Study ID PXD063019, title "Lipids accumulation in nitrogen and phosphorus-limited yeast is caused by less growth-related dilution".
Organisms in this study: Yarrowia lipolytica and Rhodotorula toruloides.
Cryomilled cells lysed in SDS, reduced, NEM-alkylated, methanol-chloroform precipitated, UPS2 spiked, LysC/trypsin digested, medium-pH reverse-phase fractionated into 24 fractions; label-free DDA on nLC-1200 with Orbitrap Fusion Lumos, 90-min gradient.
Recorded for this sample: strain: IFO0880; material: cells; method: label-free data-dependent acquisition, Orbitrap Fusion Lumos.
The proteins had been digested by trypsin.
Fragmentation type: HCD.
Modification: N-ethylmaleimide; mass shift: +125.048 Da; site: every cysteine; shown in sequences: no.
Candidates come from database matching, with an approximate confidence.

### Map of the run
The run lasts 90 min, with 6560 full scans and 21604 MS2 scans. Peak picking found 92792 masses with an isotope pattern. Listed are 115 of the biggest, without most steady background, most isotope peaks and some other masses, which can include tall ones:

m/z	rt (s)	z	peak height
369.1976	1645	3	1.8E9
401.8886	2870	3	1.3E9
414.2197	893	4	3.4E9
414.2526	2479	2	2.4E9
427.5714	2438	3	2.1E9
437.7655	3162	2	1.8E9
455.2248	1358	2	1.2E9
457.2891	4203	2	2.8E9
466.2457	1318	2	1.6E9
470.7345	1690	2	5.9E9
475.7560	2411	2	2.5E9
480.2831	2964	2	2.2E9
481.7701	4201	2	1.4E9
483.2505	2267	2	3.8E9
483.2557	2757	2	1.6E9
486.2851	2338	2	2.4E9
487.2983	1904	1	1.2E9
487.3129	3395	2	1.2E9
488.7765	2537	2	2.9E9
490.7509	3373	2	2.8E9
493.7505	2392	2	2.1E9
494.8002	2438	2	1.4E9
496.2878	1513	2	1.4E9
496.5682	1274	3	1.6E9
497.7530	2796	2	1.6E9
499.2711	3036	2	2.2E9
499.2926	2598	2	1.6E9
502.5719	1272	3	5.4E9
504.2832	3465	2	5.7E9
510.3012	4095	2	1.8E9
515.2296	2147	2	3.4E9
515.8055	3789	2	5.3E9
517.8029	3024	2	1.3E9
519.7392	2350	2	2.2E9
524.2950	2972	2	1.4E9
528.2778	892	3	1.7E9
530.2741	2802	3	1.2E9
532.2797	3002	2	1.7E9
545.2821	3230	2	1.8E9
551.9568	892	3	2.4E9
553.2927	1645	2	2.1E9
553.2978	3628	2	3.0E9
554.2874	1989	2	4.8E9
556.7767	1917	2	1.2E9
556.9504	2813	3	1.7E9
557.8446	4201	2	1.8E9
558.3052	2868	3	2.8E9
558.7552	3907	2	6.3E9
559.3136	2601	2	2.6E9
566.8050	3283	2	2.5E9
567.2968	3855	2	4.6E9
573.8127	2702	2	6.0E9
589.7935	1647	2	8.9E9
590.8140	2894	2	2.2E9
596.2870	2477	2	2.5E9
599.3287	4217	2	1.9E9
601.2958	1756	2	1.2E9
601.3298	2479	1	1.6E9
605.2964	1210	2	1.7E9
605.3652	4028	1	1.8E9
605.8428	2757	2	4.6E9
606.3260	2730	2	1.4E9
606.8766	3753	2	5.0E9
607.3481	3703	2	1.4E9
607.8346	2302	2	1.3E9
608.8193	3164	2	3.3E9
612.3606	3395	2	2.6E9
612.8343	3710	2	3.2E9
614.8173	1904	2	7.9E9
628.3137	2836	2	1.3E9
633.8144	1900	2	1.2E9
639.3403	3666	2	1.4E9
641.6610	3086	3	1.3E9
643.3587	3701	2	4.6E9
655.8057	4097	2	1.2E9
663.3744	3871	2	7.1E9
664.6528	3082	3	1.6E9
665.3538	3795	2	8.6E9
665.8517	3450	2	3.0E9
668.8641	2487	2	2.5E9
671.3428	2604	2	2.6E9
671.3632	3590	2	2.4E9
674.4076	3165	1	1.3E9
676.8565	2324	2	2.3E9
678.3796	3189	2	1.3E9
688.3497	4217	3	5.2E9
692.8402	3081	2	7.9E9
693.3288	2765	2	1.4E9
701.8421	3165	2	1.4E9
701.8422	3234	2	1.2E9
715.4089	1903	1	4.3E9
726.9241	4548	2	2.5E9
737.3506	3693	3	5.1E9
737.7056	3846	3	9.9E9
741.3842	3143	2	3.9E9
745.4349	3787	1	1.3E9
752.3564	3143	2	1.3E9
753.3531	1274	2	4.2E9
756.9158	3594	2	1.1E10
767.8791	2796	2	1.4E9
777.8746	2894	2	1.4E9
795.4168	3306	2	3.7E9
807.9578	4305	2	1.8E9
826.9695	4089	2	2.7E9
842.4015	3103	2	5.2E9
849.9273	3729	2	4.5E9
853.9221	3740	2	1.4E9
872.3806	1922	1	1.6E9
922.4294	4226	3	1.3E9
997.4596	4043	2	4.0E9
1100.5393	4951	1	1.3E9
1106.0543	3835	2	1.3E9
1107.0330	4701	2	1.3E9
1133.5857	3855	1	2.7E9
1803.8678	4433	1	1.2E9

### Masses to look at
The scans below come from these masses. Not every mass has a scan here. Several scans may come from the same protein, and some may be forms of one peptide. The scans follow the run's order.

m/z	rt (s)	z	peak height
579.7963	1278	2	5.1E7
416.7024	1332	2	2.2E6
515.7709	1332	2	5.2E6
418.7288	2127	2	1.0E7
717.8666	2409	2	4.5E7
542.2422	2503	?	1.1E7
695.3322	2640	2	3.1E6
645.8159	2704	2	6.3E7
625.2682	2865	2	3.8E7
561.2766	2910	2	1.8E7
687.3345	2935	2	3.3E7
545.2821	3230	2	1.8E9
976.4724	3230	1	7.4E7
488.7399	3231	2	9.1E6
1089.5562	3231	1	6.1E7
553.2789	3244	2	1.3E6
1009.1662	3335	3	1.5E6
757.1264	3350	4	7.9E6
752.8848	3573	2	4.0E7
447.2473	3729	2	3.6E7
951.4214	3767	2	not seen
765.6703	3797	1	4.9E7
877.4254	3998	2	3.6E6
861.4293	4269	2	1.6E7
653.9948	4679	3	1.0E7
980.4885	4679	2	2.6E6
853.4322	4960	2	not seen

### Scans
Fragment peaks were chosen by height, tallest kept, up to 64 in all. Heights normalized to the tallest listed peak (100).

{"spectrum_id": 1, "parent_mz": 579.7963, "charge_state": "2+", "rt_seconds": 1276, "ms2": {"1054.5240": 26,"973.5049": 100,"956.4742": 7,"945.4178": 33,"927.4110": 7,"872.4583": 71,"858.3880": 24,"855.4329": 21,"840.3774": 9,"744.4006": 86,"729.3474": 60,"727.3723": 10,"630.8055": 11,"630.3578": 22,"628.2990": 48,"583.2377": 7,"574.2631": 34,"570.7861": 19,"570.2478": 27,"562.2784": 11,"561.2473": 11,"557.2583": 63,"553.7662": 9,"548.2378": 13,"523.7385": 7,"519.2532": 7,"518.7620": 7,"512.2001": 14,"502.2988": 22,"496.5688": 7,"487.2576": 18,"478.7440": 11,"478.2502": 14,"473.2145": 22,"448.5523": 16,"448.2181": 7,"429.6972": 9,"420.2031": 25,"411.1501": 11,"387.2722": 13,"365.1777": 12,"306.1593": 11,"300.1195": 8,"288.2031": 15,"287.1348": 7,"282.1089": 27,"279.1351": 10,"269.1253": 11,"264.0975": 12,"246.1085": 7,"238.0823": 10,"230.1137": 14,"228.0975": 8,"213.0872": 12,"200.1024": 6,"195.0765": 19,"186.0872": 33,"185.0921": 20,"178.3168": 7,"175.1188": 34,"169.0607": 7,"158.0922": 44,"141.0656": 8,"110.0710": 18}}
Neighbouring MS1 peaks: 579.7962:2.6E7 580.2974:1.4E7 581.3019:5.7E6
ID: NATQNQDVIR - high, 99%
Protein: protein kinase C (FGENESH: predicted gene_14.205, A0A0K3CMC6)
Fragment matches:
a2 158.0922
b2-NH3 169.0607
y1 175.1188
b2 186.0872
int. TQ 230.1137
b3-H2O 269.1253
b3 287.1348
y2 288.2031
y3 387.2722
y8-H2O²⁺ 478.2502
y8-NH3²⁺ 478.7440
y8²⁺ 487.2576
y4 502.2988
precursor-H2O²⁺ 570.7861
y5 630.3578
y6-NH3 727.3723
y6 744.4006
y7-NH3 855.4329
y7 872.4583
y8-NH3 956.4742
y8 973.5049

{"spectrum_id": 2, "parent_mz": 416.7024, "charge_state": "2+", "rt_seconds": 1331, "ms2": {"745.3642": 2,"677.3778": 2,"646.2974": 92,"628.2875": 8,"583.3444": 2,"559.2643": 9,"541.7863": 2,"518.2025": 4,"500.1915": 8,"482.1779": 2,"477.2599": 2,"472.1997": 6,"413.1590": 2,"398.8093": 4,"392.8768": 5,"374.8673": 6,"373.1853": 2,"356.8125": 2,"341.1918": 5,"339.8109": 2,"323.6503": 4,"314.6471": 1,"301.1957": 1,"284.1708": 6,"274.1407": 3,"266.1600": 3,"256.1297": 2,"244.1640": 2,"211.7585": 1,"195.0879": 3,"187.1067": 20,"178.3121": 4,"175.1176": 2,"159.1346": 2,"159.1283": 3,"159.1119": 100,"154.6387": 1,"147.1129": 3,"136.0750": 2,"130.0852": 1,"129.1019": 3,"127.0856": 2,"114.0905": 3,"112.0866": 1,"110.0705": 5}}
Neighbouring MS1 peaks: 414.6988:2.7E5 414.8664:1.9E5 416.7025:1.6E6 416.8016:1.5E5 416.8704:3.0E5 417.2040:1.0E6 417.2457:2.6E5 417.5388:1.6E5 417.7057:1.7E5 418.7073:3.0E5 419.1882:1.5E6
ID: SVSSMGHK - high, 99%
Protein: Short-chain dehydrogenase/reductase SDR family protein (FGENESH: predicted gene_8.195, A0A0K3CFI6)
Fragment matches:
immonium H 110.0705
y1-H2O 129.1019
y1-NH3 130.0852
y1 147.1129
a2 159.1119
b2 187.1067
int. GH 195.0879
b3-H2O 256.1297
y2-H2O 266.1600
b3 274.1407
y2 284.1708
y6-H2O²⁺ 314.6471
y6²⁺ 323.6503
y3 341.1918
y7²⁺ 373.1853
int. SMGH 413.1590
y5 559.2643
y6-H2O 628.2875
y6 646.2974
y7 745.3642

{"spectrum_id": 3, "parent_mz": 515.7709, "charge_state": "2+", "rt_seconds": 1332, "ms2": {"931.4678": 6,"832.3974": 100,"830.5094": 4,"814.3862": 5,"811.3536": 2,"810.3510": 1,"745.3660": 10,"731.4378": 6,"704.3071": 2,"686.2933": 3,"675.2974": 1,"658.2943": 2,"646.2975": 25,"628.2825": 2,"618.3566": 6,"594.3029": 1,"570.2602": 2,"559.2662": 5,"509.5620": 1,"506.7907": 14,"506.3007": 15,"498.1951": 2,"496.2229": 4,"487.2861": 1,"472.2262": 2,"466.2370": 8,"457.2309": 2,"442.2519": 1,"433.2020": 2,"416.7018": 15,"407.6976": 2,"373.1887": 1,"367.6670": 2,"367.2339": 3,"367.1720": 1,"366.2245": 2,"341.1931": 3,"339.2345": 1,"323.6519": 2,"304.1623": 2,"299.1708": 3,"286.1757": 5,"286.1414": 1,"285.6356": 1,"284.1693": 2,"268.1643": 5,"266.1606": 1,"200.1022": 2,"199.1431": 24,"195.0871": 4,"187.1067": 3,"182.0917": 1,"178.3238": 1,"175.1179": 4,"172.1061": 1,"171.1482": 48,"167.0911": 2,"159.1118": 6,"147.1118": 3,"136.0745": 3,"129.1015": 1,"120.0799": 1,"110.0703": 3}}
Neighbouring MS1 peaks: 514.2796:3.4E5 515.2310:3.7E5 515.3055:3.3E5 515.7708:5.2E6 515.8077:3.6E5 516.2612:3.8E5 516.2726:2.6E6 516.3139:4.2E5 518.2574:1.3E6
Against scan 2, the neutral mass is about 198.14 Da heavier. The two peak together, so the shorter may have broken off the longer in the ion source. The peaks in common include scan 2's y1, y2, y3, y5, y6, y6²⁺, y7 and y7²⁺.
ID: VVSVSSMGHK - high, 99%
Protein: Short-chain dehydrogenase/reductase SDR family protein (FGENESH: predicted gene_8.195, A0A0K3CFI6)
Fragment matches:
immonium H 110.0703
y1-H2O 129.1015
y1 147.1118
int. VS-CO 159.1118
int. GH-CO 167.0911
a2 171.1482
int. VS 187.1067
int. GH 195.0871
b2 199.1431
y2-H2O 266.1606
b3-H2O 268.1643
y2 284.1693
b3 286.1757
y6²⁺ 323.6519
y3 341.1931
b4-H2O 367.2339
y7²⁺ 373.1887
y8-H2O²⁺ 407.6976
y8²⁺ 416.7018
y9-H2O²⁺ 457.2309
y9²⁺ 466.2370
y5 559.2662
y6-H2O 628.2825
y6 646.2975
y7 745.3660
y8-H2O 814.3862
y8 832.3974
y9 931.4678
Likely interfering peptide: QAVISEVRK (2+, m/z 515.31): b2 200.1022, b3 299.1708, y5 618.3566, y6 731.4378, y7 830.5094

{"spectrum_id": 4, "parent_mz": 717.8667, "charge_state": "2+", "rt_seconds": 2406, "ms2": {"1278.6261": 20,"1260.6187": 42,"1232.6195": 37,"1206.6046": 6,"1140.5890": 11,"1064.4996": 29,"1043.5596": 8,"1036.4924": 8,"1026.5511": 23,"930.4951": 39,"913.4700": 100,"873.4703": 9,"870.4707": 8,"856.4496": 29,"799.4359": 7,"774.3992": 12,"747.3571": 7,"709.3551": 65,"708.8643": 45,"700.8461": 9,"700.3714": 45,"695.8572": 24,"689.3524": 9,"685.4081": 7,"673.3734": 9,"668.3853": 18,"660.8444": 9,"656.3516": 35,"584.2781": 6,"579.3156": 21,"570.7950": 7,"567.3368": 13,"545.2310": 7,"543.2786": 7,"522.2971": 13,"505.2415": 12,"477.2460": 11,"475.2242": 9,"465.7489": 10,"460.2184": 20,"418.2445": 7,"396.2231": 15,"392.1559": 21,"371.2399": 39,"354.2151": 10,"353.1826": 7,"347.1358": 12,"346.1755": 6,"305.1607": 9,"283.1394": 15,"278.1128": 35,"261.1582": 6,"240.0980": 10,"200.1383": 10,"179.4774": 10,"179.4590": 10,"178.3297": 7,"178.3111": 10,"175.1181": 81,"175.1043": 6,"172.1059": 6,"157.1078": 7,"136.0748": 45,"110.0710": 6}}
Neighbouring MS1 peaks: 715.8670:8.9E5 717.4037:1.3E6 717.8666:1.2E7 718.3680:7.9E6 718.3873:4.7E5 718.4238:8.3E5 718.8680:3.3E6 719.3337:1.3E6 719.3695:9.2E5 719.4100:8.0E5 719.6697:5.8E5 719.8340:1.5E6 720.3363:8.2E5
ID: GGYNLGGMTGRPVR - high, 99%
Protein: Cytosol aminopeptidase family, catalytic domain-domain containing protein (AAT19DRAFT_12096, A0A2T0AFA6)
Fragment matches:
immonium Y 136.0748
y1-H2O 157.1078
y1 175.1181
b3 278.1128
int. GGMT 347.1358
y3-NH3 354.2151
y3 371.2399
b4 392.1559
y9²⁺ 465.7489
a5 477.2460
b5 505.2415
y10²⁺ 522.2971
b6-NH3 545.2310
y5-NH3 567.3368
y11-NH3²⁺ 570.7950
y11²⁺ 579.3156
y12²⁺ 660.8444
y6-NH3 668.3853
y6 685.4081
y13²⁺ 689.3524
precursor-H2O²⁺ 708.8643
precursor-NH3²⁺ 709.3551
y7-NH3 799.4359
y8-NH3 856.4496
y8 873.4703
y9-NH3 913.4700
y9 930.4951
y10-NH3 1026.5511
a11 1036.4924
y10 1043.5596
b11 1064.4996
y11-NH3 1140.5890
a13 1232.6195
b13 1260.6187

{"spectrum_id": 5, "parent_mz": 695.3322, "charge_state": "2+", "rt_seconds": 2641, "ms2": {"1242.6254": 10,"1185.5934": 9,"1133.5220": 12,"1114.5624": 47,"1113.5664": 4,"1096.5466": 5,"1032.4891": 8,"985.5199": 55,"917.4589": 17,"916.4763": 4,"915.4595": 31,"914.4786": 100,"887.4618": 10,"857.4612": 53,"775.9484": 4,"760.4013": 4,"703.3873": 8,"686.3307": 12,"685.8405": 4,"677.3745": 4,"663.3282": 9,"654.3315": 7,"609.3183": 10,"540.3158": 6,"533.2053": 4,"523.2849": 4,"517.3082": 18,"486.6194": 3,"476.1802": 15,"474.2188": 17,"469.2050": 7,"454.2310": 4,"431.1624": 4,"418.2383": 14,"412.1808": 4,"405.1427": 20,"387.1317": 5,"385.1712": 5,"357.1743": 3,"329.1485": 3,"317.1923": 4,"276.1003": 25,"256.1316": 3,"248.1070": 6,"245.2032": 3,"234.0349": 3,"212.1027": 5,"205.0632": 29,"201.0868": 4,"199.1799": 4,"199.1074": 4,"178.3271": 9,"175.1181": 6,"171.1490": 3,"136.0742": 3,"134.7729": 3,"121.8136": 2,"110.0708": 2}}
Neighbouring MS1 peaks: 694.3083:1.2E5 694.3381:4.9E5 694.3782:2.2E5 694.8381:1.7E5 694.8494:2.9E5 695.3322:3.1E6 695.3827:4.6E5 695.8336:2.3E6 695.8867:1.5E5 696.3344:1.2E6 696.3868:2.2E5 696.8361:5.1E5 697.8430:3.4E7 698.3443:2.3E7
ID: M[+15.9949]GAEAGPGWVTAAR - high, 99%
Protein: protein kinase C (FGENESH: predicted gene_14.205, A0A0K3CMC6)
Fragment matches:
y1 175.1181
int. AE 201.0868
b2 205.0632
b3-CH4SO 212.1027
a3 248.1070
b3 276.1003
y3 317.1923
b4-H2O 387.1317
b4 405.1427
b5-CH4SO 412.1808
y4 418.2383
b6-CH4SO 469.2050
b5 476.1802
y5 517.3082
b6 533.2053
precursor-CH4SO²⁺ 663.3282
precursor-H2O²⁺ 686.3307
y6 703.3873
y7 760.4013
y8 857.4612
y9 914.4786
y10 985.5199
y11-H2O 1096.5466
y11 1114.5624
y12 1185.5934
y13 1242.6254

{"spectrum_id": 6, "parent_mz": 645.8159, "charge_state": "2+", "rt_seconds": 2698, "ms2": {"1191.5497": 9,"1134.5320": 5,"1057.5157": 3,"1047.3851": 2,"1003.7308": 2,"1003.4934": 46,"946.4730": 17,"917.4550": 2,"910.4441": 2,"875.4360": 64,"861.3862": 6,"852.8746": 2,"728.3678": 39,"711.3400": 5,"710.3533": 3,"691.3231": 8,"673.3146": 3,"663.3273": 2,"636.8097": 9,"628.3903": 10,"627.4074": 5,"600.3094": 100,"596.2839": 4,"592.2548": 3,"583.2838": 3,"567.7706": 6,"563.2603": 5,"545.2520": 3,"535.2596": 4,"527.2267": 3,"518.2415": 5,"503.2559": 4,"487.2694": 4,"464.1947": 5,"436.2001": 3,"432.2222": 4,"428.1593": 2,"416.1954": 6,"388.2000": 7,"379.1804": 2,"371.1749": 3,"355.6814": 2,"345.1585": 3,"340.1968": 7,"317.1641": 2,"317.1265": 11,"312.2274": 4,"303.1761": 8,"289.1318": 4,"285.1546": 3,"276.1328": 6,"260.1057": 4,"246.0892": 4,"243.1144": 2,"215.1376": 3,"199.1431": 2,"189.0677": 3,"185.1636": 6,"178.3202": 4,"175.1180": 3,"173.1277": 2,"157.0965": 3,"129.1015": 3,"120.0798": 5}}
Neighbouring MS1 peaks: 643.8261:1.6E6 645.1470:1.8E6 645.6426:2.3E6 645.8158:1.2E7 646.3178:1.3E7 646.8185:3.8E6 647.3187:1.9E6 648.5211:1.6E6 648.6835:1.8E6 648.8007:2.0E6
ID: VGMGAFQPAEGAR - high, 99%
Protein: Cytochrome P450 (AAT19DRAFT_15861, A0A2T0A516)
Fragment matches:
immonium F 120.0798
a2 129.1015
b2 157.0965
y1 175.1180
int. GM 189.0677
int. GMG 246.0892
int. MGA 260.1057
int. FQ 276.1328
y3 303.1761
int. GMGA 317.1265
a4 317.1641
b4 345.1585
y7-H2O²⁺ 355.6814
a5 388.2000
b5 416.1954
y4 432.2222
y5 503.2559
b6-H2O 545.2520
b6 563.2603
y11²⁺ 567.7706
y6-NH3 583.2838
y12²⁺ 596.2839
y6 600.3094
precursor-H2O²⁺ 636.8097
a7 663.3273
b7-H2O 673.3146
b7 691.3231
y7-H2O 710.3533
y7-NH3 711.3400
y7 728.3678
y8 875.4360
y9 946.4730
y10 1003.4934
y11 1134.5320
y12 1191.5497

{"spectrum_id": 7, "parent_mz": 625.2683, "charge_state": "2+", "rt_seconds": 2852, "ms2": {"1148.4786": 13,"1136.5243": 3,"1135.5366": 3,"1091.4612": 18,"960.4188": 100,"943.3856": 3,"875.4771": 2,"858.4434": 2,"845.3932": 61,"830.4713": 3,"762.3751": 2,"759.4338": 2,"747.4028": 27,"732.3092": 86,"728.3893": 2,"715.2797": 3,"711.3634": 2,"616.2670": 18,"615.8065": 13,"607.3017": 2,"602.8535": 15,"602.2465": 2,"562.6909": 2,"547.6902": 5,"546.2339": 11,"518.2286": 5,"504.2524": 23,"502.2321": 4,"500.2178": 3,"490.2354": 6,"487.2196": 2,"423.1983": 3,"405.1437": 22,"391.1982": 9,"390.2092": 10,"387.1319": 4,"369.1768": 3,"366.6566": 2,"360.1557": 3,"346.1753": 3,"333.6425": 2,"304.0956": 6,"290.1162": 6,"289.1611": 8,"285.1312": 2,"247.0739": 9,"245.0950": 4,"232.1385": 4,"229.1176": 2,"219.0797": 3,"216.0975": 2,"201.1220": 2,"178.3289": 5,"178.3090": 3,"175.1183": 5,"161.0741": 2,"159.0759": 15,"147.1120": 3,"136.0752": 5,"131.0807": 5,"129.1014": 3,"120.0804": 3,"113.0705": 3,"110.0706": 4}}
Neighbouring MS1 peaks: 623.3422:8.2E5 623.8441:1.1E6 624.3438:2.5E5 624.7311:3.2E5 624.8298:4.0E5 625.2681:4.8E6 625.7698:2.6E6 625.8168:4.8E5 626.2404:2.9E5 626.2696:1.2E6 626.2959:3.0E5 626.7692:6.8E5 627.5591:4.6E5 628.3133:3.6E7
ID: TGMDLCNTGGR - high, 99%
Protein: Cytosol aminopeptidase family, catalytic domain-domain containing protein (AAT19DRAFT_12096, A0A2T0AFA6)
Fragment matches:
a2 131.0807
b2 159.0759
y1 175.1183
int. DL-CO 201.1220
int. NT 216.0975
int. MD-CO 219.0797
int. DL 229.1176
y2 232.1385
int. MD 247.0739
y3 289.1611
b3 290.1162
int. GMD 304.0956
int. MDL 360.1557
y6²⁺ 366.6566
b4-H2O 387.1319
y4 390.2092
b4 405.1437
y7²⁺ 423.1983
y5-NH3 487.2196
a5 490.2354
b5-H2O 500.2178
y5 504.2524
b5 518.2286
y9²⁺ 546.2339
precursor-H2O²⁺ 616.2670
y6-NH3 715.2797
y6 732.3092
y7 845.3932
y8-NH3 943.3856
y8 960.4188
y9 1091.4612
y10 1148.4786

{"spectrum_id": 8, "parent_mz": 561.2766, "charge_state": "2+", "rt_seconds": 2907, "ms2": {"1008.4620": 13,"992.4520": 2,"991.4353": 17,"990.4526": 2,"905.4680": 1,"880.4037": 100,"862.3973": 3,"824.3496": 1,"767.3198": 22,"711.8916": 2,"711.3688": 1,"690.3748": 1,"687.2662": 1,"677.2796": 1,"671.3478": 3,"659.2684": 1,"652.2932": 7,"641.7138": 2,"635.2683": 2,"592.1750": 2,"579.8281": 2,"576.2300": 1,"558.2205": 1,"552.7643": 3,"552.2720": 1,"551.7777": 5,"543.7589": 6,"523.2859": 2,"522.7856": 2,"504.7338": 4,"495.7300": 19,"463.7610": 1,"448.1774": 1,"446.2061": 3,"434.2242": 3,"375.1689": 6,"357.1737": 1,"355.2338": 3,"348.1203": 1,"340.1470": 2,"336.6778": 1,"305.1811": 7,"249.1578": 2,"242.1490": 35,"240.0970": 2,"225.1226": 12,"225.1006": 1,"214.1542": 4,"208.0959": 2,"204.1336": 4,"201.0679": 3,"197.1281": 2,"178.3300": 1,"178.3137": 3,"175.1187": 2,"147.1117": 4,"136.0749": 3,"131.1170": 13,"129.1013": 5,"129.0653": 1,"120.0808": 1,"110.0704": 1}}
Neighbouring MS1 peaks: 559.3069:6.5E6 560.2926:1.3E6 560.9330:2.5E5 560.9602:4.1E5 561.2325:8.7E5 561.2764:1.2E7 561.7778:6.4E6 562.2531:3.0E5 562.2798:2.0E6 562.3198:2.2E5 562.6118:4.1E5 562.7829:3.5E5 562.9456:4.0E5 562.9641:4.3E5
ID: IQLDW[+31.9898]ETGK - fairly high, 90%
Protein: Cytosol aminopeptidase family, catalytic domain-domain containing protein (AAT19DRAFT_12096, A0A2T0AFA6)
Fragment matches:
y1-H2O 129.1013
y1 147.1117
y2 204.1336
a2 214.1542
b2-NH3 225.1226
b2 242.1490
y3 305.1811
int. W[+31.9898]E 348.1203
b3 355.2338
int. QLD 357.1737
y4 434.2242
y8-H2O²⁺ 495.7300
y8²⁺ 504.7338
precursor-H2O²⁺ 552.2720
precursor-NH3²⁺ 552.7643
int. LDW[+31.9898]E 576.2300
y5-NH3 635.2683
y5 652.2932
y6 767.3198
y7-H2O 862.3973
y7 880.4037
y8-H2O 990.4526
y8-NH3 991.4353
y8 1008.4620

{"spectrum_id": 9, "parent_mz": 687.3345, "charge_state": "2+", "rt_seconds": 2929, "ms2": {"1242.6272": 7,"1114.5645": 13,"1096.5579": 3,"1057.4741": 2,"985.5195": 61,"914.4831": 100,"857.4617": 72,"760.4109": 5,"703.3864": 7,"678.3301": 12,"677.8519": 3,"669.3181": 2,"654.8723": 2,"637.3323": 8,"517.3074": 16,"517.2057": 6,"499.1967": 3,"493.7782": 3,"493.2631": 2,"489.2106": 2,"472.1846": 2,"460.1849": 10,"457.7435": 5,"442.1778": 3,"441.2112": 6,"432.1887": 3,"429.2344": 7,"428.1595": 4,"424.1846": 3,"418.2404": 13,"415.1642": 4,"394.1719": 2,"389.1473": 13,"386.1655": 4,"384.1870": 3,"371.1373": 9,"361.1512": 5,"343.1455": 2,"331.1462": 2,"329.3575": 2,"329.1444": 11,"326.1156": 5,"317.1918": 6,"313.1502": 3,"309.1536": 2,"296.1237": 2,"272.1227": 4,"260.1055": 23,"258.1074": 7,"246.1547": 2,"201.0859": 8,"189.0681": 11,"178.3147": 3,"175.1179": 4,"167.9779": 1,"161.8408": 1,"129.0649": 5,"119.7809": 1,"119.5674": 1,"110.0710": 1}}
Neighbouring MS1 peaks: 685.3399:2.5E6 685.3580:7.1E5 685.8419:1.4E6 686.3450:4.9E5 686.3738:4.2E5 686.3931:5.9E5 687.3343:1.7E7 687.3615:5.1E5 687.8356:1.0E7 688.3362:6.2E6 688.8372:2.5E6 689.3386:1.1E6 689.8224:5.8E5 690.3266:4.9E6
Relative to scan 5, the neutral mass is about 16.00 Da lighter. Recurring here: that scan's y5, y6, y7, y8, y9, y10, y11 and y13. Shifted by that mass: scan 5's b2 to 189.0681, b3 to 260.1055, b4 to 389.1473, b5 to 460.1849, b6 to 517.2057.
ID: MGAEAGPGWVTAAR - high, 99%
Protein: protein kinase C (FGENESH: predicted gene_14.205, A0A0K3CMC6)
Fragment matches:
int. GA 129.0649
y1 175.1179
b2 189.0681
int. AE 201.0859
y2 246.1547
int. GAE 258.1074
b3 260.1055
int. AEA 272.1227
y3 317.1918
int. GAEA 329.1444
a4 361.1512
b4-H2O 371.1373
b4 389.1473
y4 418.2404
y8²⁺ 429.2344
a5 432.1887
b5-H2O 442.1778
y9²⁺ 457.7435
b5 460.1849
a6 489.2106
y10²⁺ 493.2631
b6-H2O 499.1967
b6 517.2057
y5 517.3074
precursor-H2O²⁺ 678.3301
y6 703.3864
y7 760.4109
y8 857.4617
y9 914.4831
y10 985.5195
b11 1057.4741
y11-H2O 1096.5579
y11 1114.5645
y13 1242.6272

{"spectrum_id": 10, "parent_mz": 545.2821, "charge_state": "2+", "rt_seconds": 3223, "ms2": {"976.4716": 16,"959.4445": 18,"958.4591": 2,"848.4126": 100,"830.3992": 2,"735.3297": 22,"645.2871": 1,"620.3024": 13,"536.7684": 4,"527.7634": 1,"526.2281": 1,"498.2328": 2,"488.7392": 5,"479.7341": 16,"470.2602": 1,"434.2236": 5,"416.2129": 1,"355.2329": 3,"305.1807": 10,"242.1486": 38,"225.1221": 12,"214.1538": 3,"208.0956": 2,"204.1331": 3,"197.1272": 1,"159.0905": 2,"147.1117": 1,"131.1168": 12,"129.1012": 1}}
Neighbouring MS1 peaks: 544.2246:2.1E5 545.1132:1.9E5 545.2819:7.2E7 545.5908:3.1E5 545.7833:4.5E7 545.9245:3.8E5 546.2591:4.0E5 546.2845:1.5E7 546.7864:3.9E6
Relative to scan 8, this peptide measures about 31.99 Da lighter. The peaks in common include scan 8's b2, b3, y1, y2, y3 and y4. Shifted by that mass, divided by the ion's charge: scan 8's y5 to 620.3024, y6 to 735.3297, y7 to 848.4126, y8 to 976.4716, y8²⁺ to 488.7392.
ID: IQLDWETGK - high, 99%
Protein: Cytosol aminopeptidase family, catalytic domain-domain containing protein (AAT19DRAFT_12096, A0A2T0AFA6)
Fragment matches:
y1-H2O 129.1012
y1 147.1117
immonium W 159.0905
y2 204.1331
a2 214.1538
b2-NH3 225.1221
b2 242.1486
y3 305.1807
b3 355.2329
y4-H2O 416.2129
y4 434.2236
b4 470.2602
y8-H2O²⁺ 479.7341
y8²⁺ 488.7392
precursor-NH3²⁺ 536.7684
y5 620.3024
y6 735.3297
y7-H2O 830.3992
y7 848.4126
y8-H2O 958.4591
y8-NH3 959.4445
y8 976.4716

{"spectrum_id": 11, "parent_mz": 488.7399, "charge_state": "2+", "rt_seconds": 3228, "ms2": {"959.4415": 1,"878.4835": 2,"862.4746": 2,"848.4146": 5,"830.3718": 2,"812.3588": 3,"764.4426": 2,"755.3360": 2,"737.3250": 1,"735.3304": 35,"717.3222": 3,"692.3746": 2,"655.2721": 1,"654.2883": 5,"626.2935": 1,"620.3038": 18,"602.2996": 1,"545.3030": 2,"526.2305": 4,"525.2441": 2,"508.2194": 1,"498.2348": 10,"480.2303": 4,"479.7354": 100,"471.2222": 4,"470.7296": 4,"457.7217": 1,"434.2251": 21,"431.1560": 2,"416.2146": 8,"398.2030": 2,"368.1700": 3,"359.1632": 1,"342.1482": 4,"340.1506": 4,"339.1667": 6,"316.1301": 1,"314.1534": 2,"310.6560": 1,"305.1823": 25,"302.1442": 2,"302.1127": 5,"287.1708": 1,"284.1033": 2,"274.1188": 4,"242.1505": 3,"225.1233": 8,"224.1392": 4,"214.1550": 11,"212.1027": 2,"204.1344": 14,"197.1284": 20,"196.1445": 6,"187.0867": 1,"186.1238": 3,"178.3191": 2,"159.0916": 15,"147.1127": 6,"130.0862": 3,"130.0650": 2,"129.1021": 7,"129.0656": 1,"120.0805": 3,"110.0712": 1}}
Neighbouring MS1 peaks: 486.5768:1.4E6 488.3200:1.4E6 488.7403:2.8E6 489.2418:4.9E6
Compared with scan 10, this peptide measures about 113.08 Da lighter. The two peak together, so the shorter may have broken off the longer in the ion source. Recurring here: scan 10's y1, y2, y3, y4, y5, y6 and y7. Shifted by that mass: that scan's b3 to 242.1505 (b2 here).
ID: QLDWETGK - high, 99%
Protein: Cytosol aminopeptidase family, catalytic domain-domain containing protein (AAT19DRAFT_12096, A0A2T0AFA6)
Fragment matches:
y1-H2O 129.1021
y1-NH3 130.0862
y1 147.1127
immonium W 159.0916
y2-H2O 186.1238
y2 204.1344
a2 214.1550
b2-H2O 224.1392
b2-NH3 225.1233
b2 242.1505
int. DW-CO 274.1188
y3-H2O 287.1708
int. DW 302.1127
y5-NH3²⁺ 302.1442
y3 305.1823
y5²⁺ 310.6560
int. WE 316.1301
b3-H2O 339.1667
b3-NH3 340.1506
y6-H2O²⁺ 359.1632
y6²⁺ 368.1700
y4-H2O 416.2146
int. DWE 431.1560
y4 434.2251
precursor-H2O²⁺ 479.7354
precursor-NH3²⁺ 480.2303
b4-H2O 525.2441
b4-NH3 526.2305
y5-H2O 602.2996
y5 620.3038
b5-H2O 654.2883
b5-NH3 655.2721
y6-H2O 717.3222
y6 735.3304
b6-H2O 755.3360
b7-H2O 812.3588
b7 830.3718
y7 848.4146

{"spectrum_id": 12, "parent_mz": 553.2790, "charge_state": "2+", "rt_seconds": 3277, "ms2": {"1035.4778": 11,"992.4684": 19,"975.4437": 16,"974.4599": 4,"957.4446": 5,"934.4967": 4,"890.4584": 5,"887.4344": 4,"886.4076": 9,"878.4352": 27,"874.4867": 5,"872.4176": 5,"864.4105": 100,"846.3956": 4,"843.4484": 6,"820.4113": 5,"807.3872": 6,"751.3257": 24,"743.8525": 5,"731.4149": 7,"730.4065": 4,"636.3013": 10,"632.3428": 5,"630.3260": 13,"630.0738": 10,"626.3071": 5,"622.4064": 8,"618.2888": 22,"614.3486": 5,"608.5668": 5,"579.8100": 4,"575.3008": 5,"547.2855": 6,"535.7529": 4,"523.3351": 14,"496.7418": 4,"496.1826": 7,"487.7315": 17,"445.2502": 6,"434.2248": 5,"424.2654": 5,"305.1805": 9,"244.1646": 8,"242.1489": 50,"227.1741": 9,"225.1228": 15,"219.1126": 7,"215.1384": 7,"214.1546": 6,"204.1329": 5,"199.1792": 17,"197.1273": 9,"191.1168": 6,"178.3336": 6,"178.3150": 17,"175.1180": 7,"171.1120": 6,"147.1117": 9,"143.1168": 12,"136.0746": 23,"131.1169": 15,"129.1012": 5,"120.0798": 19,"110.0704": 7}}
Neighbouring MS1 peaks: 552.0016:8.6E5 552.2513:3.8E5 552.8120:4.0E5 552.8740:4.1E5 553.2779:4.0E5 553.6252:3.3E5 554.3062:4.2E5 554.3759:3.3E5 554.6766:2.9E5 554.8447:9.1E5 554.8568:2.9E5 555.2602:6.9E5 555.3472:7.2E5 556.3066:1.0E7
Relative to scan 10, the neutral mass is about 15.99 Da heavier. Recurring here: that scan's b2, y1, y2, y3 and y4. Moved by the same mass, divided by the ion's charge: scan 10's y5 to 636.3013, y6 to 751.3257, y7 to 864.4105, y8 to 992.4684, y8²⁺ to 496.7418.
ID: IQLDW[+15.9949]ETGK - fairly high, 90%
Protein: Cytosol aminopeptidase family, catalytic domain-domain containing protein (AAT19DRAFT_12096, A0A2T0AFA6)
Fragment matches:
y1-H2O 129.1012
y1 147.1117
y2 204.1329
a2 214.1546
b2-NH3 225.1228
b2 242.1489
y3 305.1805
y4 434.2248
y8-H2O²⁺ 487.7315
y8²⁺ 496.7418
y5-H2O 618.2888
y5 636.3013
y6 751.3257
y7-H2O 846.3956
y7 864.4105
y8-H2O 974.4599
y8-NH3 975.4437
y8 992.4684

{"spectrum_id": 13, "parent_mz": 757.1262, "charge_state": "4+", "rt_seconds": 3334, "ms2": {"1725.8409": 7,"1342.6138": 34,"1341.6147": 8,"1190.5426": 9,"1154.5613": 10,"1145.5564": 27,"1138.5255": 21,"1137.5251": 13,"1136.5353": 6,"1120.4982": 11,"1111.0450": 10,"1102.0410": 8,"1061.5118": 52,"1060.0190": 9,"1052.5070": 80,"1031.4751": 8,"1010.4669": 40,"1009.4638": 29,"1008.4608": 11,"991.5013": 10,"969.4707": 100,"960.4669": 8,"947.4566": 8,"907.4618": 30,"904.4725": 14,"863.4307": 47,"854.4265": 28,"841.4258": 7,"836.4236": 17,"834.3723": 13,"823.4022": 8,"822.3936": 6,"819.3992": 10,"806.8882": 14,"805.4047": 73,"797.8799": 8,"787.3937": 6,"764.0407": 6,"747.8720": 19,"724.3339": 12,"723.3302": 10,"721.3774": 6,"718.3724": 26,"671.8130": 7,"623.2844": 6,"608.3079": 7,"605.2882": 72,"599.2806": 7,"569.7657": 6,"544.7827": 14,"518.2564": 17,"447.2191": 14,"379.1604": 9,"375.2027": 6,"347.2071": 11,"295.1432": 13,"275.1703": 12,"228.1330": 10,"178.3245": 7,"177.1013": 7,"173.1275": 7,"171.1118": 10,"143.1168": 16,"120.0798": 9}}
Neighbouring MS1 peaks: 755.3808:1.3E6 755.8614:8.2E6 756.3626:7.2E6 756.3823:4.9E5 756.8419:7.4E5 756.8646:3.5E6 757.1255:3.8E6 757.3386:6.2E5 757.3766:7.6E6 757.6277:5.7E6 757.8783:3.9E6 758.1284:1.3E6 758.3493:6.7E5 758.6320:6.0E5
ID: LSAHAQLDAPGPSEHTIPDPSVSLSAGDGAK - high, 99%
Protein: Signal recognition particle, SRP9/SRP14 subunit (FGENESH: predicted gene_13.164, A0A0K3CNB8)
Fragment matches:
a2 173.1275
y3 275.1703
y5 447.2191
y6 518.2564
y12²⁺ 544.7827
y7 605.2882
b6 608.3079
y8 718.3724
y9-H2O 787.3937
b16-H2O²⁺ 797.8799
y9 805.4047
b16²⁺ 806.8882
b8-NH3 819.3992
b8 836.4236
b17-H2O²⁺ 854.4265
b17²⁺ 863.4307
y10 904.4725
b9 907.4618
b30³⁺ 960.4669
b19²⁺ 969.4707
y11 991.5013
b21-H2O²⁺ 1052.5070
y22²⁺ 1060.0190
b21²⁺ 1061.5118
b22-H2O²⁺ 1102.0410
b22²⁺ 1111.0450
b23-H2O²⁺ 1145.5564
b23²⁺ 1154.5613
b17 1725.8409
Likely interfering peptide: AVGFQGEVTWDSSK (2+, m/z 755.86): b2 171.1118, b3 228.1330, b4 375.2027, y6 723.3302, y7 822.3936, y9 1008.4608, b11 1190.5426

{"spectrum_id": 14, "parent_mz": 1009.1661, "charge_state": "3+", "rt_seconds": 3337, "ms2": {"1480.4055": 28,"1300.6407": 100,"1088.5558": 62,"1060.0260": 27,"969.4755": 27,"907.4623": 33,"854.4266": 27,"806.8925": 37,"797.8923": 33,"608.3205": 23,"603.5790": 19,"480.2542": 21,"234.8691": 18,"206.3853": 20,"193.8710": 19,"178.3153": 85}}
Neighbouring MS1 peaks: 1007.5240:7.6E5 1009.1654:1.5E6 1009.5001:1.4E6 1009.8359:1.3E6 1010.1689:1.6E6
The same neutral mass as scan 13, in a different charge state and at about the same time. Shared peaks include scan 13's b6, b9, b16²⁺, b19²⁺ and y22²⁺.
ID: LSAHAQLDAPGPSEHTIPDPSVSLSAGDGAK - low, 60%
Protein: Signal recognition particle, SRP9/SRP14 subunit (FGENESH: predicted gene_13.164, A0A0K3CNB8), if the peptide is right
Fragment matches:
b5 480.2542
b6 608.3205
b16-H2O²⁺ 797.8923
b16²⁺ 806.8925
b17-H2O²⁺ 854.4266
b9 907.4623
b19²⁺ 969.4755
y22²⁺ 1060.0260
y12 1088.5558
y14 1300.6407

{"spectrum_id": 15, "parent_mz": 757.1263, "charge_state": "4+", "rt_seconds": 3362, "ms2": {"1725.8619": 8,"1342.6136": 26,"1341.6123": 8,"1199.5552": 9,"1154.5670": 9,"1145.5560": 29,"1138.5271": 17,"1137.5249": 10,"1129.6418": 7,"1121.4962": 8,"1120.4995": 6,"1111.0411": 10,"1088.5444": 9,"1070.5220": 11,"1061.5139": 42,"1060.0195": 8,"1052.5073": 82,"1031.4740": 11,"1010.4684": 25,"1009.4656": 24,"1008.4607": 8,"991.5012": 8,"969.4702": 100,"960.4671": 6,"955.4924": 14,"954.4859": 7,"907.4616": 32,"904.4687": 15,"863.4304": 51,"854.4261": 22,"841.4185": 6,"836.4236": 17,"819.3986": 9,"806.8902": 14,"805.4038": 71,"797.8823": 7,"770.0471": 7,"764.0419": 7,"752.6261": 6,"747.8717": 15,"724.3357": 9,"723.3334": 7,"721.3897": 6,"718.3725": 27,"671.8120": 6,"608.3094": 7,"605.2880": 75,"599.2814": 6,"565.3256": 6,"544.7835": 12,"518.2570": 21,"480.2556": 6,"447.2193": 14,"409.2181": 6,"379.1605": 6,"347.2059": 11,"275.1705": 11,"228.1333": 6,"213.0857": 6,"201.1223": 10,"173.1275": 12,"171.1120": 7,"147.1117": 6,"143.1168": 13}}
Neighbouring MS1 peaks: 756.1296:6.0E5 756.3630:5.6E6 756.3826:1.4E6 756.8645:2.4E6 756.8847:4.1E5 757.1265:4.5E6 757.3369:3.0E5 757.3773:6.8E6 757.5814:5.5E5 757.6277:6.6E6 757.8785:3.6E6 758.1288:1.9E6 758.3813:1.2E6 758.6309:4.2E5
Same precursor as scan 13 and at about the same time. The peaks in common include scan 13's y6, y7, y8, y9, y10, y11, y12²⁺ and y22²⁺.
ID: LSAHAQLDAPGPSEHTIPDPSVSLSAGDGAK - high, 99%
Protein: Signal recognition particle, SRP9/SRP14 subunit (FGENESH: predicted gene_13.164, A0A0K3CNB8)
Fragment matches:
y1 147.1117
a2 173.1275
b2 201.1223
int. PD 213.0857
y3 275.1705
b4 409.2181
y5 447.2193
b5 480.2556
y6 518.2570
y12²⁺ 544.7835
y7 605.2880
b6 608.3094
y8 718.3725
b7 721.3897
precursor-H2O⁴⁺ 752.6261
b23³⁺ 770.0471
b16-H2O²⁺ 797.8823
y9 805.4038
b16²⁺ 806.8902
b8-NH3 819.3986
b8 836.4236
b17-H2O²⁺ 854.4261
b17²⁺ 863.4304
y10 904.4687
b9 907.4616
b30³⁺ 960.4671
b19²⁺ 969.4702
y11 991.5012
b21-H2O²⁺ 1052.5073
y22²⁺ 1060.0195
b21²⁺ 1061.5139
y12 1088.5444
b22²⁺ 1111.0411
b23-H2O²⁺ 1145.5560
b23²⁺ 1154.5670
b17 1725.8619

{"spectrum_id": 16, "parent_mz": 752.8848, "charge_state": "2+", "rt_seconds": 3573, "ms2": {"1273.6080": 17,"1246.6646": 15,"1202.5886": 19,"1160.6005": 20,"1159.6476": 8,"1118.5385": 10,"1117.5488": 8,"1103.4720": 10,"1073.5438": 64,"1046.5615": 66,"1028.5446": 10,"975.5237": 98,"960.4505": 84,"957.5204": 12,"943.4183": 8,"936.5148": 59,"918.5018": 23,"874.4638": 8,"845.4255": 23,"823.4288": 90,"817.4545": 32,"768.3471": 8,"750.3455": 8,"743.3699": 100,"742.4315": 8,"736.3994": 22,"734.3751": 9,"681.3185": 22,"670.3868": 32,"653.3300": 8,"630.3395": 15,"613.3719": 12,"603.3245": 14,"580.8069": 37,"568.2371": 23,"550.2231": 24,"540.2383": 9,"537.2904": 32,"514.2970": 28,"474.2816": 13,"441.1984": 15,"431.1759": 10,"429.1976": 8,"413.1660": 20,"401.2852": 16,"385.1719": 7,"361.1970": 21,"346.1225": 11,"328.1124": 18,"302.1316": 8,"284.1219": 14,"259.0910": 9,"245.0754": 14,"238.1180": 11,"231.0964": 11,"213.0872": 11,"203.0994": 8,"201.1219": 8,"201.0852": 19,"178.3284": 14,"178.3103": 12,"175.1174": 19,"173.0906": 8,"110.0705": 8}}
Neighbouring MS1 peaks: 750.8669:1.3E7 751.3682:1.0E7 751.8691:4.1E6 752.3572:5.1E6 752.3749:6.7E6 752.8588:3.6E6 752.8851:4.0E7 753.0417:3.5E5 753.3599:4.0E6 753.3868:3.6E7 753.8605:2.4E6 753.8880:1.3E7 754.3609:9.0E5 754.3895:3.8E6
ID: EESLAGTFGVGGPGVK - high, 99%
Protein: protein kinase C (FGENESH: predicted gene_14.205, A0A0K3CMC6)
Fragment matches:
a2 231.0964
b2 259.0910
b3-H2O 328.1124
b3 346.1225
b4-H2O 441.1984
y6 514.2970
y7 613.3719
y8 670.3868
y9 817.4545
y10 918.5018
y11-H2O 957.5204
y11 975.5237
y12-H2O 1028.5446
y12 1046.5615
y13 1159.6476
y14 1246.6646
Likely interfering peptide: ETAEIDNQEIWR (2+, m/z 752.36): y1 175.1174, b3 302.1316, y2 361.1970, b4 431.1759, y3 474.2816, y4 603.3245, y6 845.4255, y7 960.4505, y10 1273.6080

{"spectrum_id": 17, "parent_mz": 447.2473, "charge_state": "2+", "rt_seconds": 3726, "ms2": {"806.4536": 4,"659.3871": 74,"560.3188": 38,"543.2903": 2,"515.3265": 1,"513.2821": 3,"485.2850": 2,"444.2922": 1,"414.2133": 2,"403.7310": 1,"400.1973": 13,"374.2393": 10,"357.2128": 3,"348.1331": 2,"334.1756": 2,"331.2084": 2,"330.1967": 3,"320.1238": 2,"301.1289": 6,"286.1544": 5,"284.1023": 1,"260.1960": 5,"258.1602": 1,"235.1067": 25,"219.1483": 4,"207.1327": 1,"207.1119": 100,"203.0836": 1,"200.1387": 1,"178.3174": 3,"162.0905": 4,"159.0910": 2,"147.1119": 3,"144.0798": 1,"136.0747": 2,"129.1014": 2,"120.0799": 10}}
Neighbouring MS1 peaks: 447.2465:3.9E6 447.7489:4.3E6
ID: SFVWNLK - high, 99%
Protein: Cytosol aminopeptidase family, catalytic domain-domain containing protein (AAT19DRAFT_12096, A0A2T0AFA6)
Fragment matches:
immonium F 120.0799
y1-H2O 129.1014
y1 147.1119
immonium W 159.0910
a2 207.1119
b2 235.1067
int. VW-CO 258.1602
y2 260.1960
int. VW 286.1544
int. WN 301.1289
y5²⁺ 330.1967
b3 334.1756
y3-NH3 357.2128
y3 374.2393
int. VWN 400.1973
y6²⁺ 403.7310
int. WNL 414.2133
int. VWNL 513.2821
y4-NH3 543.2903
y4 560.3188
y5 659.3871
y6 806.4536

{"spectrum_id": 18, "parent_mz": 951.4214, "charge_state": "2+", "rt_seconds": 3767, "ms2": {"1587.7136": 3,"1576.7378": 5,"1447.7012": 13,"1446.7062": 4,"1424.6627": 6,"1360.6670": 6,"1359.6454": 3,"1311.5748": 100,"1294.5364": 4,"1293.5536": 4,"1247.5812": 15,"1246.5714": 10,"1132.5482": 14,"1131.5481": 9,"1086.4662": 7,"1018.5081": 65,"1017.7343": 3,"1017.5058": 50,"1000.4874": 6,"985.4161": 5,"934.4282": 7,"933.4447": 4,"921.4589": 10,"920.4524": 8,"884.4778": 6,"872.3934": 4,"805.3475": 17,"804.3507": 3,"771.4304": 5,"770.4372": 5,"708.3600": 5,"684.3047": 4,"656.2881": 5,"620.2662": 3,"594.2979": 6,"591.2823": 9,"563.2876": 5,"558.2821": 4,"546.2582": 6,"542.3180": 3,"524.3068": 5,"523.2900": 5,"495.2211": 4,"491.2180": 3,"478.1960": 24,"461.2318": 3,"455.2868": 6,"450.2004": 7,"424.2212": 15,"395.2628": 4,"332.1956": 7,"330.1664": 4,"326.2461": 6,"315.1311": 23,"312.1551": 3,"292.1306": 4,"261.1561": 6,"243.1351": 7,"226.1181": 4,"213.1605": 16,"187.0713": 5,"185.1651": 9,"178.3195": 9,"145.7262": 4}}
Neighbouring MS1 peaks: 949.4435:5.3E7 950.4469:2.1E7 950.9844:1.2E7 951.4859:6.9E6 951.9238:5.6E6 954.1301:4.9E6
ID: GEQYIPQTWDMNYEK - high, 99%
Protein: protein kinase C (FGENESH: predicted gene_14.205, A0A0K3CMC6)
Fragment matches:
b2 187.0713
b3 315.1311
a4 450.2004
b4 478.1960
a5 563.2876
b5 591.2823
y10²⁺ 656.2881
y5 684.3047
y7 985.4161
y8 1086.4662
y10-H2O 1293.5536
y10-NH3 1294.5364
y10 1311.5748
y11 1424.6627
y12 1587.7136
Likely interfering peptide: LVLESLDNPPDNAVYNK (2+, m/z 950.99): b2 213.1605, y2 261.1561, b3 326.2461, y3 424.2212, b4 455.2868, y4 523.2900, b5 542.3180, b7 770.4372, b8 884.4778, y8 920.4524, y9 1017.5058, y10 1131.5481, y11 1246.5714

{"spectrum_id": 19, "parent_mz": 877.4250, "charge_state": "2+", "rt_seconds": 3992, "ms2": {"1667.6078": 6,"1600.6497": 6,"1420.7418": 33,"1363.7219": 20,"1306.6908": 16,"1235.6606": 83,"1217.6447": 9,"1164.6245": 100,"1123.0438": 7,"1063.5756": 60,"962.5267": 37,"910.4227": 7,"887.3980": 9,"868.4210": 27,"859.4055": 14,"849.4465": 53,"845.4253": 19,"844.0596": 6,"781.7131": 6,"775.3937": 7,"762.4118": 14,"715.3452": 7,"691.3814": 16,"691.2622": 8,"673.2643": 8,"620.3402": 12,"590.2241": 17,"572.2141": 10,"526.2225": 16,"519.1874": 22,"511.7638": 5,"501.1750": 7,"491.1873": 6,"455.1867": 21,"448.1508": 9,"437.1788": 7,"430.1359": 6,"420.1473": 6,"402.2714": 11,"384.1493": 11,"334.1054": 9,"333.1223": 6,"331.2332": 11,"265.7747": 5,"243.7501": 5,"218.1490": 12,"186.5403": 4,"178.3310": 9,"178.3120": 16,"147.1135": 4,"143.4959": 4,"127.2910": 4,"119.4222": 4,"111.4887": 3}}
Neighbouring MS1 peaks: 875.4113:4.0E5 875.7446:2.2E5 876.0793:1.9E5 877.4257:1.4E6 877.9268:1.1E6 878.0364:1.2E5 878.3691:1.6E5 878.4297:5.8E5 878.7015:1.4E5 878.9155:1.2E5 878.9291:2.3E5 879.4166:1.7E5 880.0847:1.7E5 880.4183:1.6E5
ID: ADM[+15.9949]GGAATTLSAAW[+31.9898]AIAK - fairly high, 90%
Protein: Cytosol aminopeptidase family, catalytic domain-domain containing protein (AAT19DRAFT_12096, A0A2T0AFA6)
Fragment matches:
y1 147.1135
y2 218.1490
y3 331.2332
int. M[+15.9949]GGA 333.1223
b3 334.1054
b5-CH4SO 384.1493
y4 402.2714
b5-H2O 430.1359
b5 448.1508
b6-CH4SO 455.1867
b6-H2O 501.1750
b6 519.1874
b7-CH4SO 526.2225
b7-H2O 572.2141
b7 590.2241
y5 620.3402
b8-H2O 673.2643
b8 691.2622
y6 691.3814
y7 762.4118
y16-H2O²⁺ 775.3937
precursor-CH4SO²⁺ 845.4253
y8 849.4465
precursor-H2O²⁺ 868.4210
b10-H2O 887.3980
y9 962.5267
y10 1063.5756
y11 1164.6245
y12-H2O 1217.6447
y12 1235.6606
y13 1306.6908
y14 1363.7219
y15 1420.7418

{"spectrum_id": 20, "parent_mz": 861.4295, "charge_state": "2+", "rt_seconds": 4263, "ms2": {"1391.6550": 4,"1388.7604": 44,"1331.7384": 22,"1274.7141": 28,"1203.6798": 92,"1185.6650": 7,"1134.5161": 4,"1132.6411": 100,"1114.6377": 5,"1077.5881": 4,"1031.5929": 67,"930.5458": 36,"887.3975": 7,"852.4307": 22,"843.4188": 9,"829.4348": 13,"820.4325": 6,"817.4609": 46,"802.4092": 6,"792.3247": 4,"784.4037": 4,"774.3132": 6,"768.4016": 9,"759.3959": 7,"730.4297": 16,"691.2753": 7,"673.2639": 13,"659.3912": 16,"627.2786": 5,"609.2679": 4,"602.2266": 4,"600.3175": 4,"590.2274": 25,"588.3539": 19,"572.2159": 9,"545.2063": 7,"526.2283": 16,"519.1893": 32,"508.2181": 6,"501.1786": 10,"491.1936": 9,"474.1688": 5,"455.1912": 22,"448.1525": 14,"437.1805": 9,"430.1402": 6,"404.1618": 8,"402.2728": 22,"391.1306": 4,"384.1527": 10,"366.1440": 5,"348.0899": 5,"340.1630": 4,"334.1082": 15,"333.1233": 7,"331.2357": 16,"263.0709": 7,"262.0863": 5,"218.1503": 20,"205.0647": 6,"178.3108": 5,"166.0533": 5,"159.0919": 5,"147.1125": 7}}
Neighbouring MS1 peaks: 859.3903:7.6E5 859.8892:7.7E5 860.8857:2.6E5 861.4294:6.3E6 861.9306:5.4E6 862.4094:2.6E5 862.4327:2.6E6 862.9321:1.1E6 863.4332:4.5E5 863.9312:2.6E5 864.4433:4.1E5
Relative to scan 19, this peptide measures about 31.99 Da lighter. Recurring here: scan 19's b5, b6, b7, b8, y1, y2, y3 and y4. Shifted by that mass: that scan's y5 to 588.3539, y6 to 659.3912, y7 to 730.4297, y8 to 817.4609, y9 to 930.5458.
ID: ADM[+15.9949]GGAATTLSAAWAIAK - high, 99%
Protein: Cytosol aminopeptidase family, catalytic domain-domain containing protein (AAT19DRAFT_12096, A0A2T0AFA6)
Fragment matches:
y1 147.1125
immonium W 159.0919
int. M[+15.9949]G 205.0647
y2 218.1503
int. M[+15.9949]GG 262.0863
int. DM[+15.9949] 263.0709
y3 331.2357
int. M[+15.9949]GGA 333.1233
b3 334.1082
b5-CH4SO 384.1527
b4 391.1306
y4 402.2728
b5-H2O 430.1402
b5 448.1525
b6-CH4SO 455.1912
a6 491.1936
b6-H2O 501.1786
b6 519.1893
b7-CH4SO 526.2283
b7-H2O 572.2159
y5 588.3539
b7 590.2274
b8-CH4SO 627.2786
y6 659.3912
b8-H2O 673.2639
b8 691.2753
y7 730.4297
y16-H2O²⁺ 759.3959
y16²⁺ 768.4016
b9-H2O 774.3132
b9 792.3247
y8 817.4609
precursor-CH4SO²⁺ 829.4348
precursor-H2O²⁺ 852.4307
b10-H2O 887.3975
y9 930.5458
y10 1031.5929
y11-H2O 1114.6377
y11 1132.6411
b13 1134.5161
y12-H2O 1185.6650
y12 1203.6798
y13 1274.7141
y14 1331.7384
y15 1388.7604

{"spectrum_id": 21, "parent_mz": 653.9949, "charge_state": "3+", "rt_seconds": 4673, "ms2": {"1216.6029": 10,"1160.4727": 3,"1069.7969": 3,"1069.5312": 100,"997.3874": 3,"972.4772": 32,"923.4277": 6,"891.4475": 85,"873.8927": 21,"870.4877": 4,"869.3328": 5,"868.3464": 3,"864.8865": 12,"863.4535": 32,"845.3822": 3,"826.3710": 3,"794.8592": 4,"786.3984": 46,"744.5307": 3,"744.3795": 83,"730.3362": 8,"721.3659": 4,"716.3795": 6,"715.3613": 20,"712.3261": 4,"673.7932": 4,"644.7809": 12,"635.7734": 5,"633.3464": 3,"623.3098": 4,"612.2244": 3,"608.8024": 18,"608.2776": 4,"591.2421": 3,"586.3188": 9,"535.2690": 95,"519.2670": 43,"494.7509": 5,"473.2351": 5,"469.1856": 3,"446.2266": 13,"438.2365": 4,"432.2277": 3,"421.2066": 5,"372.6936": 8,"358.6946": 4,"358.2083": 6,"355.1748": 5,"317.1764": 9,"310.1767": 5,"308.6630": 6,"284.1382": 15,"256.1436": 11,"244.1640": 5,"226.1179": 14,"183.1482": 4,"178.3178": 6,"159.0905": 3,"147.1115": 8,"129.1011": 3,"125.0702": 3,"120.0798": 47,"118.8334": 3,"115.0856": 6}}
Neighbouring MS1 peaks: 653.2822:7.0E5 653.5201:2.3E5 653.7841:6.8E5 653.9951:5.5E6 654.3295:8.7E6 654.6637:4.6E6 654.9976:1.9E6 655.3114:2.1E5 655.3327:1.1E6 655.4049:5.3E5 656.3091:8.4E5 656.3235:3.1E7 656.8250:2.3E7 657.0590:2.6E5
ID: RNTFPQFPWAELDNPK - high, 99%
Protein: protein kinase C (FGENESH: predicted gene_14.205, A0A0K3CMC6)
Fragment matches:
immonium F 120.0798
y1-H2O 129.1011
y1 147.1115
immonium W 159.0905
int. PQ 226.1179
y2 244.1640
int. PW-CO 256.1436
int. PW 284.1382
b5²⁺ 308.6630
b3-NH3 355.1748
y3 358.2083
b6²⁺ 372.6936
b7²⁺ 446.2266
y4 473.2351
b8²⁺ 494.7509
b4 519.2670
y9²⁺ 535.2690
y5 586.3188
y10²⁺ 608.8024
b10²⁺ 623.3098
int. PWAELD 712.3261
y6 715.3613
a6 716.3795
b6 744.3795
y7 786.3984
a7 863.4535
b7 891.4475
y8 972.4772
y9 1069.5312
y10 1216.6029

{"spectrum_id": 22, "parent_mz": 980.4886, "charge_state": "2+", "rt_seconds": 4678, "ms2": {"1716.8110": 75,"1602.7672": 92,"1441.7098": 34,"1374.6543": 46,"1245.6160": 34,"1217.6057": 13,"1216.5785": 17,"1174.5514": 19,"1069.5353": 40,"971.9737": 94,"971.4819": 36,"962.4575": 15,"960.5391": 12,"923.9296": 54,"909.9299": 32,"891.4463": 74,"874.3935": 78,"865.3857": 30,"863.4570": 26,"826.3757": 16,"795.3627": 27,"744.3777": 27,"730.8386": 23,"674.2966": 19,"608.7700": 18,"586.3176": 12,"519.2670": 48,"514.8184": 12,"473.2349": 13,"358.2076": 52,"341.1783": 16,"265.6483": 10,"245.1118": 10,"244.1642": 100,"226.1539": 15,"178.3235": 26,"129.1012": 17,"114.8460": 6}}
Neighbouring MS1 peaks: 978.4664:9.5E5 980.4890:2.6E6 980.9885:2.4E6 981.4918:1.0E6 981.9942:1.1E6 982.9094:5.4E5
The same neutral mass as scan 21, at another charge and at about the same time. Shared peaks include that scan's b4, b6, b7, y2, y3, y4, y5 and y9.
ID: RNTFPQFPWAELDNPK - high, 99%
Protein: protein kinase C (FGENESH: predicted gene_14.205, A0A0K3CMC6)
Fragment matches:
y1-H2O 129.1012
y2-H2O 226.1539
y2 244.1642
y3-NH3 341.1783
y3 358.2076
y4 473.2349
b4 519.2670
y5 586.3176
b6 744.3777
a7 863.4570
b7 891.4463
precursor-H2O²⁺ 971.4819
precursor-NH3²⁺ 971.9737
y9 1069.5353
b10 1245.6160
b11 1374.6543
y12 1441.7098
b13 1602.7672
b14 1716.8110

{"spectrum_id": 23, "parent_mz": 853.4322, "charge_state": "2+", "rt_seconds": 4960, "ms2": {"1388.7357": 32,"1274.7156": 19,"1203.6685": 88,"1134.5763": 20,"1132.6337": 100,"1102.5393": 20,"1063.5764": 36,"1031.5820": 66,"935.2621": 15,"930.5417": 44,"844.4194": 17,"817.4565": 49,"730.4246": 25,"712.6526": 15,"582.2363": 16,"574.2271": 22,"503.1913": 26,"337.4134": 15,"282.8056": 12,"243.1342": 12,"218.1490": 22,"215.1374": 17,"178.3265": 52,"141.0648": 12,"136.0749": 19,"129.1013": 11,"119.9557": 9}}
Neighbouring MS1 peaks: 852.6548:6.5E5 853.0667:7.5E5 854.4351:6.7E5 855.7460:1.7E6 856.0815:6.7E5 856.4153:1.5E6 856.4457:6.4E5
Compared with scan 20, this peptide measures about 15.99 Da lighter. The peaks in common include that scan's y7, y8, y9, y10, y11, y12, y13 and y15. Moved by the same mass: scan 20's b6 to 503.1913, b7 to 574.2271.
ID: ADMGGAATTLSAAWAIAK - high, 99%
Protein: Cytosol aminopeptidase family, catalytic domain-domain containing protein (AAT19DRAFT_12096, A0A2T0AFA6)
Fragment matches:
y1-H2O 129.1013
int. TL 215.1374
y2 218.1490
b6 503.1913
b7 574.2271
y7 730.4246
y8 817.4565
precursor-H2O²⁺ 844.4194
y9 930.5417
y10 1031.5820
y11 1132.6337
y12 1203.6685
y13 1274.7156
y15 1388.7357

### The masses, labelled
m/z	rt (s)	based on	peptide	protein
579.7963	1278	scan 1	NATQNQDVIR	protein kinase C (A0A0K3CMC6)
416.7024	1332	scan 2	SVSSMGHK	Short-chain dehydrogenase/reductase SDR family protein (A0A0K3CFI6)
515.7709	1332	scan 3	VVSVSSMGHK	Short-chain dehydrogenase/reductase SDR family protein (A0A0K3CFI6)
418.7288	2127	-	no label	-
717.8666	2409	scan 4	GGYNLGGMTGRPVR	Cytosol aminopeptidase family, catalytic domain-domain containing protein (A0A2T0AFA6)
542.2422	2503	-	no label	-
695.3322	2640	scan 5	M[+15.9949]GAEAGPGWVTAAR	protein kinase C (A0A0K3CMC6)
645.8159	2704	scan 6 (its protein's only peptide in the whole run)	VGMGAFQPAEGAR	Cytochrome P450 (A0A2T0A516) (rests on one peptide)
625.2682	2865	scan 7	TGMDLCNTGGR	Cytosol aminopeptidase family, catalytic domain-domain containing protein (A0A2T0AFA6)
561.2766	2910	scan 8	IQLDW[+31.9898]ETGK	Cytosol aminopeptidase family, catalytic domain-domain containing protein (A0A2T0AFA6)
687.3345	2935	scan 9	MGAEAGPGWVTAAR	protein kinase C (A0A0K3CMC6)
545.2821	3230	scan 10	IQLDWETGK	Cytosol aminopeptidase family, catalytic domain-domain containing protein (A0A2T0AFA6)
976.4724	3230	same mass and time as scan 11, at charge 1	QLDWETGK	Cytosol aminopeptidase family, catalytic domain-domain containing protein (A0A2T0AFA6)
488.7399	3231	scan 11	QLDWETGK	Cytosol aminopeptidase family, catalytic domain-domain containing protein (A0A2T0AFA6)
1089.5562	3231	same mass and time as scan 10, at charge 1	IQLDWETGK	Cytosol aminopeptidase family, catalytic domain-domain containing protein (A0A2T0AFA6)
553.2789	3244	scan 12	IQLDW[+15.9949]ETGK	Cytosol aminopeptidase family, catalytic domain-domain containing protein (A0A2T0AFA6)
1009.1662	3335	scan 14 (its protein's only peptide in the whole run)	LSAHAQLDAPGPSEHTIPDPSVSLSAGDGAK (uncertain)	Signal recognition particle, SRP9/SRP14 subunit (A0A0K3CNB8), if the peptide is right (rests on one peptide)
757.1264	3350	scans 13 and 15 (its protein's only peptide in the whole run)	LSAHAQLDAPGPSEHTIPDPSVSLSAGDGAK	Signal recognition particle, SRP9/SRP14 subunit (A0A0K3CNB8) (rests on one peptide)
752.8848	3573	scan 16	EESLAGTFGVGGPGVK	protein kinase C (A0A0K3CMC6)
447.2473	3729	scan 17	SFVWNLK	Cytosol aminopeptidase family, catalytic domain-domain containing protein (A0A2T0AFA6)
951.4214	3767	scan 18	GEQYIPQTWDMNYEK	protein kinase C (A0A0K3CMC6)
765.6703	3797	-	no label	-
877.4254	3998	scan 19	ADM[+15.9949]GGAATTLSAAW[+31.9898]AIAK	Cytosol aminopeptidase family, catalytic domain-domain containing protein (A0A2T0AFA6)
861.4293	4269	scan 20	ADM[+15.9949]GGAATTLSAAWAIAK	Cytosol aminopeptidase family, catalytic domain-domain containing protein (A0A2T0AFA6)
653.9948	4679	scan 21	RNTFPQFPWAELDNPK	protein kinase C (A0A0K3CMC6)
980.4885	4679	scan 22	RNTFPQFPWAELDNPK	protein kinase C (A0A0K3CMC6)
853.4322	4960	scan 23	ADMGGAATTLSAAWAIAK	Cytosol aminopeptidase family, catalytic domain-domain containing protein (A0A2T0AFA6)

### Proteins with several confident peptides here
- Scans 1, 5, 9, 16, 18, 21 and 22: 5 peptides of protein kinase C (FGENESH: predicted gene_14.205, A0A0K3CMC6). These scans cover residues 282-296, 370-385, 530-539, 851-864 and 889-904 of its 1715 residues.
- Scans 2 and 3: 2 peptides of Short-chain dehydrogenase/reductase SDR family protein (FGENESH: predicted gene_8.195, A0A0K3CFI6). These scans cover residues 166-175 of its 327 residues.
- Scans 4, 7, 8, 10, 11, 12, 17, 19, 20 and 23: 6 peptides of Cytosol aminopeptidase family, catalytic domain-domain containing protein (AAT19DRAFT_12096, A0A2T0AFA6). These scans cover residues 137-143, 178-186, 299-316, 441-451 and 501-514 of its 526 residues.